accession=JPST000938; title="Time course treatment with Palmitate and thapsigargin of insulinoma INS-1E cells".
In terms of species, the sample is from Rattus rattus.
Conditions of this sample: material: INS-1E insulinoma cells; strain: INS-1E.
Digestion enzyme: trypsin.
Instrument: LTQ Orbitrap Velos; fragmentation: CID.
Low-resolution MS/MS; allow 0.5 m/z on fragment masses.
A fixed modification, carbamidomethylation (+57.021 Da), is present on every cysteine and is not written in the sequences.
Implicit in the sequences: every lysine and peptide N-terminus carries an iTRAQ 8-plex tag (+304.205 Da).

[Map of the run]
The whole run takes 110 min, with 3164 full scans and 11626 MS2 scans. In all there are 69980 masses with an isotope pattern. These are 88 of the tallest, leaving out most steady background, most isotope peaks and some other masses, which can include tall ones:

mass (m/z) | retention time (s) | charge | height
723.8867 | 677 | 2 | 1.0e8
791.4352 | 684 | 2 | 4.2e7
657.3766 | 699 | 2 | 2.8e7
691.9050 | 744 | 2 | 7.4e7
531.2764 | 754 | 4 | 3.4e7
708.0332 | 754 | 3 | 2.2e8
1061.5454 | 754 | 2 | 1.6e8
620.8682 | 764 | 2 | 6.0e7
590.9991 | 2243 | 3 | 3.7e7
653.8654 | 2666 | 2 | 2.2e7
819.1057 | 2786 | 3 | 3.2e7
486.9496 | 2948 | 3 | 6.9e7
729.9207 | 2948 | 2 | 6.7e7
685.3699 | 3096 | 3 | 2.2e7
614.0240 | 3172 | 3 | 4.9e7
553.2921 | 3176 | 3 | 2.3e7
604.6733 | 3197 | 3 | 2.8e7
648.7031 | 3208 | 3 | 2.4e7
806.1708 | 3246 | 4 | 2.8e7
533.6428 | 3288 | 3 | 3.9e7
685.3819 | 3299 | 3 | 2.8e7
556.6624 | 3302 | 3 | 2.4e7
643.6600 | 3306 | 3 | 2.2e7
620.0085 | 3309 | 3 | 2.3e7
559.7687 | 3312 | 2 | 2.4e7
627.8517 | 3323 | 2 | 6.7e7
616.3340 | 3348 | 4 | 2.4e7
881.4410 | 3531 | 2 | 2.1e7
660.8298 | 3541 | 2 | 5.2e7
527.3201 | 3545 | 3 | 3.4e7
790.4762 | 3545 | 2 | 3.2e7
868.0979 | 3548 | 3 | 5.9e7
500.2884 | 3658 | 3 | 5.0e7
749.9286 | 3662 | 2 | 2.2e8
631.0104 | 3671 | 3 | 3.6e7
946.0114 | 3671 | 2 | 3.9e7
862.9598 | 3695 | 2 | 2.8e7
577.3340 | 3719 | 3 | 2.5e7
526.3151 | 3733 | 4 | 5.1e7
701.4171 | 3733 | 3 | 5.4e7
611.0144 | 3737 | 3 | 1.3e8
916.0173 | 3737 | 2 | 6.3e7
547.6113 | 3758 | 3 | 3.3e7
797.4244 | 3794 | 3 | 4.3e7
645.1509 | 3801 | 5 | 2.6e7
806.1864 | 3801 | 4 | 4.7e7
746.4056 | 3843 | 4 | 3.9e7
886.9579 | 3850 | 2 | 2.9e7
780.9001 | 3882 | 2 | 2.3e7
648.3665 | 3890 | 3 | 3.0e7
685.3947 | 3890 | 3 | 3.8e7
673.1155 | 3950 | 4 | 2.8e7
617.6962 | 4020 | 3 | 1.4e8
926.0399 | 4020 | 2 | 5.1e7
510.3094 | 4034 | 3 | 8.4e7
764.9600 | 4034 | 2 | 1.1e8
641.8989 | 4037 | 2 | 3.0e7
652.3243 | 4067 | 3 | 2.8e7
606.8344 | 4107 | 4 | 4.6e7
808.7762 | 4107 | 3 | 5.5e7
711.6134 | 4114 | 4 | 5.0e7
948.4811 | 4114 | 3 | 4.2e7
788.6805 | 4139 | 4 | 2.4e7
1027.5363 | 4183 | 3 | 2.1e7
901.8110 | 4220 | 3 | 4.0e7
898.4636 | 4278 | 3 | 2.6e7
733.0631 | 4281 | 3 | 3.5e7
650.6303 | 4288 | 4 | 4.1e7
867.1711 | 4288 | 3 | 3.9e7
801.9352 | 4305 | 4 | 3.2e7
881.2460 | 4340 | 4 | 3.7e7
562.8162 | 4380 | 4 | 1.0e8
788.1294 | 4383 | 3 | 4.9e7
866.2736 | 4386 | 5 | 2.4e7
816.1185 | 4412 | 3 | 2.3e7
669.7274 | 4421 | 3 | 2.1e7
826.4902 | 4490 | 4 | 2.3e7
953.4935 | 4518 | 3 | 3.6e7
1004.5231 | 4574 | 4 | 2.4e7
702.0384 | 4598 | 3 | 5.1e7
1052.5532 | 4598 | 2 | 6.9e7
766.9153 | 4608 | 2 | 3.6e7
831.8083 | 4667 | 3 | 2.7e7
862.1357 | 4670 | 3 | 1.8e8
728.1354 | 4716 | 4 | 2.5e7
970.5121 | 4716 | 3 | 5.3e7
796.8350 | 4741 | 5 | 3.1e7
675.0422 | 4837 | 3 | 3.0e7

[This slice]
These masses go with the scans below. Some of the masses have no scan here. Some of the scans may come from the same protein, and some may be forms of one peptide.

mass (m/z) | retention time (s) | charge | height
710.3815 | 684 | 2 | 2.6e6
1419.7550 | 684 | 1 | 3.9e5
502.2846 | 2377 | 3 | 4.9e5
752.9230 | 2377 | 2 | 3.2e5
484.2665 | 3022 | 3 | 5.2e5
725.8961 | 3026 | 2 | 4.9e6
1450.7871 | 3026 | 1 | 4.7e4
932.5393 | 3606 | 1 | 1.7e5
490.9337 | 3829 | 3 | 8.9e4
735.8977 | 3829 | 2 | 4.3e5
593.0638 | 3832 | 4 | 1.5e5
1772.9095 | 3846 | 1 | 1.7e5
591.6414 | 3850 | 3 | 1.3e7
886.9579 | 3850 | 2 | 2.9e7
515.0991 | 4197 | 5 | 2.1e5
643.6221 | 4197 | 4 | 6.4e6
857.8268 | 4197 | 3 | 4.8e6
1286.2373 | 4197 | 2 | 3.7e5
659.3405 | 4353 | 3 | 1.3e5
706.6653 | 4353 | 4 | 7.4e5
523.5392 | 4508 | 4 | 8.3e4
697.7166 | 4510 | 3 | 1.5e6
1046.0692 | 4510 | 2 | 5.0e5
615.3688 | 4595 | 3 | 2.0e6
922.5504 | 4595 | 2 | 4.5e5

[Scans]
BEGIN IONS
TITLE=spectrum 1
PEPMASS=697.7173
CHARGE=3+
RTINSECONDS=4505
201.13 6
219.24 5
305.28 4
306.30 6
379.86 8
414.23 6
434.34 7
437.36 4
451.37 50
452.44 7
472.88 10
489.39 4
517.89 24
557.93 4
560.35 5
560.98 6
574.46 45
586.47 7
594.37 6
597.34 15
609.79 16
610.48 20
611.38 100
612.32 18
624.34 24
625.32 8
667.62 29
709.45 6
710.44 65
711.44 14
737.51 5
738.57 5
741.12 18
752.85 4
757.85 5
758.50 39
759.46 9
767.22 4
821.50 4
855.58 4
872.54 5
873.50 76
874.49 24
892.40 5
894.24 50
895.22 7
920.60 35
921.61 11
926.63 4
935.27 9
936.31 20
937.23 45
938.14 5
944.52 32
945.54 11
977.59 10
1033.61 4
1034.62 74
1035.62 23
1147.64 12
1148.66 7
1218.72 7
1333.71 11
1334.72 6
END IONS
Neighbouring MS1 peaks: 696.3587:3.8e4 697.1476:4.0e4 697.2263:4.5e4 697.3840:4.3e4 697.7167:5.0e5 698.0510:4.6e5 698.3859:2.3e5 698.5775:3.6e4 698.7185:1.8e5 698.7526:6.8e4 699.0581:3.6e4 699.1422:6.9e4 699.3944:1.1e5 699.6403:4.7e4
What each peak is: 451.37 y1, 611.38 y2, 306.30 y2^2, 758.50 y3, 379.86 y3^2, 873.50 y4, 437.36 y4^2, 944.52 y5, 472.88 y5^2, 557.93 y7^2, 586.47 y8^2, 597.34 b2, 710.44 b3, 920.60 b5, 977.59 b6, 489.39 b6^2, 1034.62 b7, 517.89 b7^2, 1147.64 b8, 574.46 b8^2, 1218.72 b9, 609.79 b9^2, 1333.71 b10, 667.62 b10^2, 741.12 b11^2, 594.37 y2-17, 452.44 y1 isotope, 612.32 y2 isotope, 711.44 b3 isotope, 759.46 y3 isotope, 874.49 y4 isotope, 921.61 b5 isotope, 945.54 y5 isotope, 1035.62 b7 isotope, 1148.66 b8 isotope, 1334.72 b10 isotope
Assignment: EYLPIGGLADFCK (prob. 99%)
Source protein: Aspartate aminotransferase, mitochondrial (Got2, P00507, Rattus norvegicus)

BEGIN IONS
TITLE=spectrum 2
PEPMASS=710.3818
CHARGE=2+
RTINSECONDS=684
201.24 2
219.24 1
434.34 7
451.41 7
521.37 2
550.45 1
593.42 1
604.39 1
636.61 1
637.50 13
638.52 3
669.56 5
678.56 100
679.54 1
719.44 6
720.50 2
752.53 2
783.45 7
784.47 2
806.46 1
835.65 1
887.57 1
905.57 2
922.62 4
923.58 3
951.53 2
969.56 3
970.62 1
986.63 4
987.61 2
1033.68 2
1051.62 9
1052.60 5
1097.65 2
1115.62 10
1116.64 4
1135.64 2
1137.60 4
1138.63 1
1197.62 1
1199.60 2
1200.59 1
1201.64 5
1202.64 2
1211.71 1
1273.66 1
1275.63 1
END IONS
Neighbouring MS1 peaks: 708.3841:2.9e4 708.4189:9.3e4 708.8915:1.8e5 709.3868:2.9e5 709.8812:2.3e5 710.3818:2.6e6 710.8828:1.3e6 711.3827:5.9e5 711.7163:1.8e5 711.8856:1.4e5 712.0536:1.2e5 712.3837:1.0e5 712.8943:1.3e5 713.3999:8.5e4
What each peak is: 451.41 y1, 550.45 y2, 637.50 y3, 986.63 y6, 521.37 b2, 783.45 b4, 951.53 b6-18, 638.52 y3 isotope, 784.47 b4 isotope, 987.61 y6 isotope
Assignment: ESM[Oxidation]DSVK (prob. 99%)
Source protein: Sulfhydryl oxidase (Qsox2, D3ZP13, Rattus norvegicus)

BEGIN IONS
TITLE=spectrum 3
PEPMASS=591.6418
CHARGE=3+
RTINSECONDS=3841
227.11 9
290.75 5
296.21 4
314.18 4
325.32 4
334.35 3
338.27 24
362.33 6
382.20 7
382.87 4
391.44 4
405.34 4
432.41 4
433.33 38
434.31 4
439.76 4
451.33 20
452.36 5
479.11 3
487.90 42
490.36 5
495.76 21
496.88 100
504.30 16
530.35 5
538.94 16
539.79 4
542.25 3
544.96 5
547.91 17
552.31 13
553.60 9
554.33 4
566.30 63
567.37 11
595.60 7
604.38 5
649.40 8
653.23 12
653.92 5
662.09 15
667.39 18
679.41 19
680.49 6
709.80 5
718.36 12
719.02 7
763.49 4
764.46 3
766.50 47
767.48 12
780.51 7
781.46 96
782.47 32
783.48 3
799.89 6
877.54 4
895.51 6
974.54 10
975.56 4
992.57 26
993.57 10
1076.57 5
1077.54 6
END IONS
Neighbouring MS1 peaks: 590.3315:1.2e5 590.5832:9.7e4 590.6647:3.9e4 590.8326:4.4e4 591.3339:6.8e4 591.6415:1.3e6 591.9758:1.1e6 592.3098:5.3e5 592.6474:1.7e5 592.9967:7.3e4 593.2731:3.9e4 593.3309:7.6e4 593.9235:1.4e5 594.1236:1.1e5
What each peak is: 338.27 y2, 451.33 y3, 566.30 y4, 679.41 y5, 766.50 y6, 895.51 y7, 992.57 y8, 496.88 y8^2, 553.60 y9^2, 362.33 b1, 433.33 b2, 667.39 b4, 781.46 b5, 504.30 b7^2, 547.91 b8^2, 604.38 b9^2, 718.36 b11^2, 877.54 y7-18, 974.54 y8-18, 487.90 y8-18^2, 649.40 b4-18, 763.49 b5-18, 1076.57 b8-18, 1077.54 b8-17, 538.94 b8-18^2, 405.34 a2, 552.31 a3, 662.09 b10^2 or y11-18^2, 452.36 y3 isotope, 567.37 y4 isotope, 680.49 y5 isotope, 767.48 y6 isotope, 782.47 b5 isotope, 993.57 y8 isotope
Assignment: GAFSNPESLDLYR (prob. 99%)
Source protein: Acetoacetyl-CoA synthetase (Aacs, Q9JMI1, Rattus norvegicus)

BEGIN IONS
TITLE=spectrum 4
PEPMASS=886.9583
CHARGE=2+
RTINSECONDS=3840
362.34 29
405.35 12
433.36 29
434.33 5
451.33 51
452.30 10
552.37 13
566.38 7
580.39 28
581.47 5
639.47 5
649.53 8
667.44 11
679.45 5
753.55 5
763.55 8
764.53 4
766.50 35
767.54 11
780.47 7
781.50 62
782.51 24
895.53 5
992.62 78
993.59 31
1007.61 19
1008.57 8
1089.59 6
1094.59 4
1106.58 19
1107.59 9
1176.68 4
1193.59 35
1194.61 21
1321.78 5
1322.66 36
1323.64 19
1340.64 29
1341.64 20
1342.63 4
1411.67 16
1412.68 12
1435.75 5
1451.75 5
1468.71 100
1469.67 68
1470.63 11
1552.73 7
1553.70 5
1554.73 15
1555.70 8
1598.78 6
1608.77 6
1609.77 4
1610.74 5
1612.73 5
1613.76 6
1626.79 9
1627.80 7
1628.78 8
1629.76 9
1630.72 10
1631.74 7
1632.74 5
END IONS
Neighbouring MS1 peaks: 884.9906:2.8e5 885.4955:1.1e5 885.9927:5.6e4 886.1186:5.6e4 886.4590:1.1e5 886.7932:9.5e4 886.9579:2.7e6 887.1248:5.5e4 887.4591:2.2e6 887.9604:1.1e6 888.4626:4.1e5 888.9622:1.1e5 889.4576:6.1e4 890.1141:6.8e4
Same neutral mass as scan 3, at another charge and at about the same time. Shared peaks include scan 3's b4, b5, y3, y4, y5, y6, y7 and y8.
What each peak is: 451.33 y3, 566.38 y4, 679.45 y5, 766.50 y6, 895.53 y7, 992.62 y8, 1106.58 y9, 1193.59 y10, 1340.64 y11, 1411.67 y12, 362.34 b1, 433.36 b2, 580.39 b3, 667.44 b4, 781.50 b5, 1007.61 b7, 1094.59 b8, 1322.66 b10, 1435.75 b11, 1598.78 b12, 1089.59 y9-17, 1176.68 y10-17, 649.53 b4-18, 763.55 b5-18, 405.35 a2, 552.37 a3, 639.47 a4, 753.55 a5, 452.30 y3 isotope, 581.47 b3 isotope, 767.54 y6 isotope, 782.51 b5 isotope, 993.59 y8 isotope, 1008.57 b7 isotope, 1107.59 y9 isotope, 1194.61 y10 isotope, 1341.64 y11 isotope, 1412.68 y12 isotope
Assignment: GAFSNPESLDLYR (prob. 99%)
Source protein: Acetoacetyl-CoA synthetase (Aacs, Q9JMI1, Rattus norvegicus)

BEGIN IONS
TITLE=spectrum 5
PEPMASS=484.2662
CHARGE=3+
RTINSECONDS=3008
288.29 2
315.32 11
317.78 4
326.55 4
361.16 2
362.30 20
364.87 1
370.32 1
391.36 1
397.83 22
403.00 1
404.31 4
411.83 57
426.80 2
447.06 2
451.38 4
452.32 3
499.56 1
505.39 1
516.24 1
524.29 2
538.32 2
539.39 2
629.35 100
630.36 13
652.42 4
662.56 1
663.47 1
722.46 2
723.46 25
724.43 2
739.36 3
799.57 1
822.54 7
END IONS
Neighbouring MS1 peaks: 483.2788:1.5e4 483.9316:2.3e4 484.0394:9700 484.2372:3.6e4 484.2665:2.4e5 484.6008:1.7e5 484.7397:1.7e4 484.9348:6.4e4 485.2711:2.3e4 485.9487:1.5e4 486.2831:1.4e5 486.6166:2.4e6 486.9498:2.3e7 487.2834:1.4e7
What each peak is: 629.35 y5, 315.32 y5^2, 524.29 y9^2, 404.31 b1, 652.42 b3, 723.46 b4, 362.30 b4^2, 822.54 b5, 411.83 b5^2, 451.38 b6-18^2, 630.36 y5 isotope, 724.43 b4 isotope
Assignment: VTM[Oxidation]AVPEDLR (prob. 99%)
Source protein: FMR1 autosomal homolog 2 (Fxr2, A0A8J8YNR6, Rattus norvegicus)

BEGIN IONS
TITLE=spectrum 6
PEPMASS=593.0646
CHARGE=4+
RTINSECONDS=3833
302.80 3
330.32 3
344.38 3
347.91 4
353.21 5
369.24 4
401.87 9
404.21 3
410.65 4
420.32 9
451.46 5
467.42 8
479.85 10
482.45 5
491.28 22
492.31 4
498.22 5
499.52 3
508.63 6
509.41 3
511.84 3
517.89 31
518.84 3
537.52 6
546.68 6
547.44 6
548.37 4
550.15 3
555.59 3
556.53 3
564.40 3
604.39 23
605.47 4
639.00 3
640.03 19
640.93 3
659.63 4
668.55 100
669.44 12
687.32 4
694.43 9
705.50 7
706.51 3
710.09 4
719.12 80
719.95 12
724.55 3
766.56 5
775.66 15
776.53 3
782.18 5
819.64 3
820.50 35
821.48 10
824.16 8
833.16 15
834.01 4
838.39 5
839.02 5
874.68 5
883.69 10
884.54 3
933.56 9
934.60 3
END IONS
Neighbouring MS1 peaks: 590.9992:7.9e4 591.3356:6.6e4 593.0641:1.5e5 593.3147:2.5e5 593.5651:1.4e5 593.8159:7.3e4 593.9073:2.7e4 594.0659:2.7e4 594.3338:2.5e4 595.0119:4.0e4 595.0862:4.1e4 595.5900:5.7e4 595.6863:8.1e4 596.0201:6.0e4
What each peak is: 369.24 y3, 498.22 y4, 694.43 y6, 640.03 y11^2, 668.55 y12^2, 719.12 y13^2, 479.85 y13^3, 775.66 y14^2, 833.16 y15^2, 883.69 y16^2, 420.32 b1, 491.28 b2, 604.39 b3, 705.50 b4, 820.50 b5, 933.56 b6, 467.42 b6^2, 824.16 y15-18^2, 492.31 b2 isotope, 605.47 b3 isotope, 706.51 b4 isotope, 821.48 b5 isotope, 934.60 b6 isotope
Assignment: DALTDLTGDAERLPVEGHR (prob. 99%)
Source protein: Diacylglycerol lipase-alpha (Dagla, Q5YLM1, Rattus norvegicus)

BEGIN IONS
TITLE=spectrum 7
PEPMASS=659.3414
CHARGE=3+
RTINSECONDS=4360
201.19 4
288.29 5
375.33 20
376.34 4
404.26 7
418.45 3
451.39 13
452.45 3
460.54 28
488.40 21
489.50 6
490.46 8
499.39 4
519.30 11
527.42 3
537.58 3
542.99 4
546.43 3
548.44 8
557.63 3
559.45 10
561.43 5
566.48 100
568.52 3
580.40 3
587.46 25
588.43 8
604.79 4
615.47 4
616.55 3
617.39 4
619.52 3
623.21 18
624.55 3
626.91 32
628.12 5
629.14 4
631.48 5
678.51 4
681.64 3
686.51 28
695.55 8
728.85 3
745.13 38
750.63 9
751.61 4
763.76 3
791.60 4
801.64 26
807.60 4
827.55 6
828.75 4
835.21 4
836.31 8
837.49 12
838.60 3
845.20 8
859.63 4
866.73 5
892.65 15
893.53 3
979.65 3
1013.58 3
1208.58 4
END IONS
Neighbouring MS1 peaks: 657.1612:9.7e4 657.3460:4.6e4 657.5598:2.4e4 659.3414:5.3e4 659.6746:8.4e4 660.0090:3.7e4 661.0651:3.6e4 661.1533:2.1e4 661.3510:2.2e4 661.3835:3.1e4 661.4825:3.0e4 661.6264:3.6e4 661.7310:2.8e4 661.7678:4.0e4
What each peak is: 288.29 y2, 375.33 y3, 488.40 y4, 587.46 y5, 750.63 y6, 837.49 y7, 499.39 y8^2, 542.99 y9^2, 404.26 b1, 519.30 b2, 979.65 b6, 695.55 b9^2, 745.13 b10^2, 801.64 b11^2, 845.20 b12^2, 1208.58 b8-18, 686.51 b9-18^2, 836.31 b12-18^2, 892.65 b5 or b13-18^2, 489.50 y4 isotope, 588.43 y5 isotope, 751.61 y6 isotope, 838.60 y7 isotope
Assignment: VDEPFSCSYVLSIR (prob. 99%)
Source protein: Protein OS-9 (Os9, Q5RKH6, Rattus norvegicus)

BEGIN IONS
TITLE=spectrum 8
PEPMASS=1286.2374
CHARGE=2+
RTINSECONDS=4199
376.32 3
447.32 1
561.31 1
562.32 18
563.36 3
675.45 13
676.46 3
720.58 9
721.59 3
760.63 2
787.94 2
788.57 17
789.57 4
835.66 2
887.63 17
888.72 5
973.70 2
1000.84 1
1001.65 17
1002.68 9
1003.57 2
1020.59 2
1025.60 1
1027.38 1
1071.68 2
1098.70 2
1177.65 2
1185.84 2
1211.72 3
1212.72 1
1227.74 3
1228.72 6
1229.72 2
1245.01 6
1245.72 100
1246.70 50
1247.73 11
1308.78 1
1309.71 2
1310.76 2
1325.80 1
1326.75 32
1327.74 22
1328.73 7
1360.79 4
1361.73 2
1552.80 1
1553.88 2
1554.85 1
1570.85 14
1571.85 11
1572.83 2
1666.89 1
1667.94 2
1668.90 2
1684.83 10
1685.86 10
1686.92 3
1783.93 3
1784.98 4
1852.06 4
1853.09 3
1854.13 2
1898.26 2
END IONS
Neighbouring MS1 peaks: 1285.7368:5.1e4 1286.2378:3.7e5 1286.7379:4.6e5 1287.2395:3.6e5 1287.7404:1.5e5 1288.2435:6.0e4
What each peak is: 720.58 y3, 835.66 y4, 1020.59 y6, 1245.72 y8, 1360.79 y9, 1570.85 y11, 1684.83 y12, 1783.93 y13, 376.32 b1, 447.32 b2, 562.32 b3, 675.45 b4, 788.57 b5, 887.63 b6, 1001.65 b7, 1098.70 b8, 1211.72 b9, 1326.75 b10, 1852.06 b15, 1227.74 y8-18, 1228.72 y8-17, 1308.78 b10-18, 1309.71 b10-17, 563.36 b3 isotope, 676.46 b4 isotope, 721.59 y3 isotope, 789.57 b5 isotope, 888.72 b6 isotope, 1212.72 b9 isotope, 1229.72 y8-17 isotope, 1246.70 y8 isotope, 1310.76 b10-17 isotope, 1327.74 b10 isotope, 1361.73 y9 isotope, 1571.85 y11 isotope, 1685.86 y12 isotope, 1784.98 y13 isotope, 1853.09 b15 isotope
Assignment: AADLLVNPLDPQNADKIR (prob. 99%)
Source protein: non-specific serine/threonine protein kinase (Srpk2, A0A8I6GM61, Rattus norvegicus)

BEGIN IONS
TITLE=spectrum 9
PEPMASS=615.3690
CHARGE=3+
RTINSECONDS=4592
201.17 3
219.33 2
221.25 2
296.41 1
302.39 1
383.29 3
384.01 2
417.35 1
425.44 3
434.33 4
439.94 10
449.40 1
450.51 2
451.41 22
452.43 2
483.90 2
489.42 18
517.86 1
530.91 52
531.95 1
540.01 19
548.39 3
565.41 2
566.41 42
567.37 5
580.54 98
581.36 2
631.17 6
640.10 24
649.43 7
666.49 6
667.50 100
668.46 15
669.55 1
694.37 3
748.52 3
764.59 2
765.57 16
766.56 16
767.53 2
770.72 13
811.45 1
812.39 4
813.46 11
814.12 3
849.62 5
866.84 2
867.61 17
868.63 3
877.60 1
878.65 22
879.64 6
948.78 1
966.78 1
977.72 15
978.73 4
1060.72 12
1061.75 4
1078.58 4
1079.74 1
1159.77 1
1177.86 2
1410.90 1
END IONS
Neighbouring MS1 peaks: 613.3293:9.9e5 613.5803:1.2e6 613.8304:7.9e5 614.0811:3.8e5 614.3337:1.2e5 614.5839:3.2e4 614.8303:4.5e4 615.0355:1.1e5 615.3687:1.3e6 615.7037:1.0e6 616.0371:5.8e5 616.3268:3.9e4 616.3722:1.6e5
What each peak is: 451.41 y1, 566.41 y2, 667.50 y3, 766.56 y4, 867.61 y5, 1410.90 y10, 694.37 b3, 765.57 b4, 878.65 b5, 439.94 b5^2, 977.72 b6, 489.42 b6^2, 540.01 b7^2, 1177.86 b8, 640.10 b9^2, 548.39 y2-18, 649.43 y3-18, 849.62 y5-18, 425.44 y5-18^2, 1060.72 b7-18, 530.91 b7-18^2, 580.54 b8-18^2, 631.17 b9-18^2, 666.49 a3, 452.43 y1 isotope, 567.37 y2 isotope, 668.46 y3 isotope, 767.53 y4 isotope, 868.63 y5 isotope, 879.64 b5 isotope, 978.73 b6 isotope
Assignment: EFLALVTVTDK (prob. 99%)
Source protein: PNMA family member 8B (Pnma8b, D3ZQN3, Rattus norvegicus)

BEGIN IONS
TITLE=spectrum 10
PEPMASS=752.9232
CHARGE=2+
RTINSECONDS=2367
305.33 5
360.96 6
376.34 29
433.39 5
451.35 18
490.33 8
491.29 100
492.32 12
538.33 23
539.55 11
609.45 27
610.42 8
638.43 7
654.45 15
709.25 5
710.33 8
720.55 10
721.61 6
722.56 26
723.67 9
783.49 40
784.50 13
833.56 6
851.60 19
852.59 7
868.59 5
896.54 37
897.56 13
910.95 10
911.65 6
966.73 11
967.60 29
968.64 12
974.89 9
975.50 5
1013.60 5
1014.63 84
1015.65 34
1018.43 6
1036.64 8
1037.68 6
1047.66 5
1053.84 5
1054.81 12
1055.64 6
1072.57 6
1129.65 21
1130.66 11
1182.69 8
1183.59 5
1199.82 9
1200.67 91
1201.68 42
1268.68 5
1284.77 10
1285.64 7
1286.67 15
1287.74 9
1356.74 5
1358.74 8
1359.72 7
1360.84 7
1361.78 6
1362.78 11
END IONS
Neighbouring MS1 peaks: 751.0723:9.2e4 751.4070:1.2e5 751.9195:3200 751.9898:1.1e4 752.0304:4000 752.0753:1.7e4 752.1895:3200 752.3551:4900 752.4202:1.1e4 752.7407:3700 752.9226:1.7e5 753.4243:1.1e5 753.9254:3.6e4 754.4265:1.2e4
What each peak is: 451.35 y1, 538.33 y2, 609.45 y3, 722.56 y4, 851.60 y5, 1014.63 y6, 1129.65 y7, 376.34 b1, 491.29 b2, 654.45 b3, 783.49 b4, 896.54 b5, 967.60 b6, 433.39 y1-18, 833.56 y5-18, 1036.64 b7-18, 868.59 a5, 492.32 b2 isotope, 610.42 y3 isotope, 723.67 y4 isotope, 784.50 b4 isotope, 852.59 y5 isotope, 897.56 b5 isotope, 968.64 b6 isotope, 1015.65 y6 isotope, 1037.68 b7-18 isotope, 1130.66 y7 isotope
Assignment: ADYEIASK (prob. 99%)
Source protein: RNA-binding protein Luc7-like (Luc7l2, B2RYP6, Rattus norvegicus)

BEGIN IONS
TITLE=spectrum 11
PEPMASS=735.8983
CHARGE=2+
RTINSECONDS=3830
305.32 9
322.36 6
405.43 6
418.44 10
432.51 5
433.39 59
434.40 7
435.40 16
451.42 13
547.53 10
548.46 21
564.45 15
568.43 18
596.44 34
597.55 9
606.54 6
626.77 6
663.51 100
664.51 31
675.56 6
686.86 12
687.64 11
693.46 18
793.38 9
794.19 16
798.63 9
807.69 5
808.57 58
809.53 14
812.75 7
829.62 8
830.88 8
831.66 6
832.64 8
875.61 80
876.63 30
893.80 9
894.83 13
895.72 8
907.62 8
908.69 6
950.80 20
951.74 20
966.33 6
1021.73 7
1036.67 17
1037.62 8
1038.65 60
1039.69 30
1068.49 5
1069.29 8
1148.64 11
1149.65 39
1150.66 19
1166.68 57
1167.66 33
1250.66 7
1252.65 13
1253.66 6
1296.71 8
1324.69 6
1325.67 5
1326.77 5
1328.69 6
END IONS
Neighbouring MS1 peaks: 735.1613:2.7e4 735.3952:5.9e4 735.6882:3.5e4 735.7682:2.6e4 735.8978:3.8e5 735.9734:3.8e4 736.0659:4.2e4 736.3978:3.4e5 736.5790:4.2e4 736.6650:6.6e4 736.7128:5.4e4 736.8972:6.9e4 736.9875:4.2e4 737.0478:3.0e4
What each peak is: 322.36 y2, 435.40 y3, 564.45 y4, 663.51 y5, 875.61 y7, 1038.65 y8, 433.39 b1, 596.44 b2, 693.46 b3, 808.57 b4, 907.62 b5, 1036.67 b6, 1149.65 b7, 1296.71 b8, 305.32 y2-17, 418.44 y3-17, 1021.73 y8-17, 675.56 b3-18, 405.43 a1, 568.43 a2, 434.40 b1 isotope, 597.55 b2 isotope, 664.51 y5 isotope, 809.53 b4 isotope, 876.63 y7 isotope, 1037.62 b6 isotope, 1039.69 y8 isotope, 1150.66 b7 isotope
Assignment: QYPDVEIFR (prob. 99%)
Source protein: Histone-lysine N-methyltransferase, H3 lysine-36 specific (Nsd1, A0A8I6AMN8, Rattus norvegicus)

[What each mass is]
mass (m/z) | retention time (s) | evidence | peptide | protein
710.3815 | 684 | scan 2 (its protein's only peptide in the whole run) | ESM[Oxidation]DSVK | Qsox2 (rests on one peptide)
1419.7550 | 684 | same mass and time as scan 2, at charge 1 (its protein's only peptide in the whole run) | ESM[Oxidation]DSVK | Qsox2 (rests on one peptide)
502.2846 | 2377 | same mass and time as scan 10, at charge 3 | ADYEIASK | Luc7l2
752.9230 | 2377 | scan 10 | ADYEIASK | Luc7l2
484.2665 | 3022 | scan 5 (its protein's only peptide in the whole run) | VTM[Oxidation]AVPEDLR | Fxr2 (rests on one peptide)
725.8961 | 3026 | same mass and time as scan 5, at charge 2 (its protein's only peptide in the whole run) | VTM[Oxidation]AVPEDLR | Fxr2 (rests on one peptide)
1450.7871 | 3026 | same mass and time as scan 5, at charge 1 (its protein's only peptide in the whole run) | VTM[Oxidation]AVPEDLR | Fxr2 (rests on one peptide)
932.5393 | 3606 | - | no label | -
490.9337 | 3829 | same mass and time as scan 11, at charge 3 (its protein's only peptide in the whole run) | QYPDVEIFR | Nsd1 (rests on one peptide)
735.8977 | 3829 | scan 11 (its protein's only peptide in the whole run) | QYPDVEIFR | Nsd1 (rests on one peptide)
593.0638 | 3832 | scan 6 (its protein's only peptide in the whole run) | DALTDLTGDAERLPVEGHR | Dagla (rests on one peptide)
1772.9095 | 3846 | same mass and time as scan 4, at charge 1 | GAFSNPESLDLYR | Aacs
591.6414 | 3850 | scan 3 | GAFSNPESLDLYR | Aacs
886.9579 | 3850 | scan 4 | GAFSNPESLDLYR | Aacs
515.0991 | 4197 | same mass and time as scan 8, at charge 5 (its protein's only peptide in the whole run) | AADLLVNPLDPQNADKIR | Srpk2 (rests on one peptide)
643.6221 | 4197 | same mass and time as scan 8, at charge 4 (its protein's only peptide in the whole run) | AADLLVNPLDPQNADKIR | Srpk2 (rests on one peptide)
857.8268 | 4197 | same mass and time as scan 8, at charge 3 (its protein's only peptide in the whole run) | AADLLVNPLDPQNADKIR | Srpk2 (rests on one peptide)
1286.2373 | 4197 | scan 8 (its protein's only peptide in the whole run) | AADLLVNPLDPQNADKIR | Srpk2 (rests on one peptide)
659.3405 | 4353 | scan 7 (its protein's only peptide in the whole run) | VDEPFSCSYVLSIR | Os9 (rests on one peptide)
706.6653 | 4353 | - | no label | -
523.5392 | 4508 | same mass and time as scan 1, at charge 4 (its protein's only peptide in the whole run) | EYLPIGGLADFCK | Got2 (rests on one peptide)
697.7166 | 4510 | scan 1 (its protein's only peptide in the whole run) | EYLPIGGLADFCK | Got2 (rests on one peptide)
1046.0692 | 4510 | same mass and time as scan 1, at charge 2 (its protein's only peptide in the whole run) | EYLPIGGLADFCK | Got2 (rests on one peptide)
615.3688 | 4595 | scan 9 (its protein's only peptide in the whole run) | EFLALVTVTDK | Pnma8b (rests on one peptide)
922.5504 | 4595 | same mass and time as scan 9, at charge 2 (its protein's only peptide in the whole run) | EFLALVTVTDK | Pnma8b (rests on one peptide)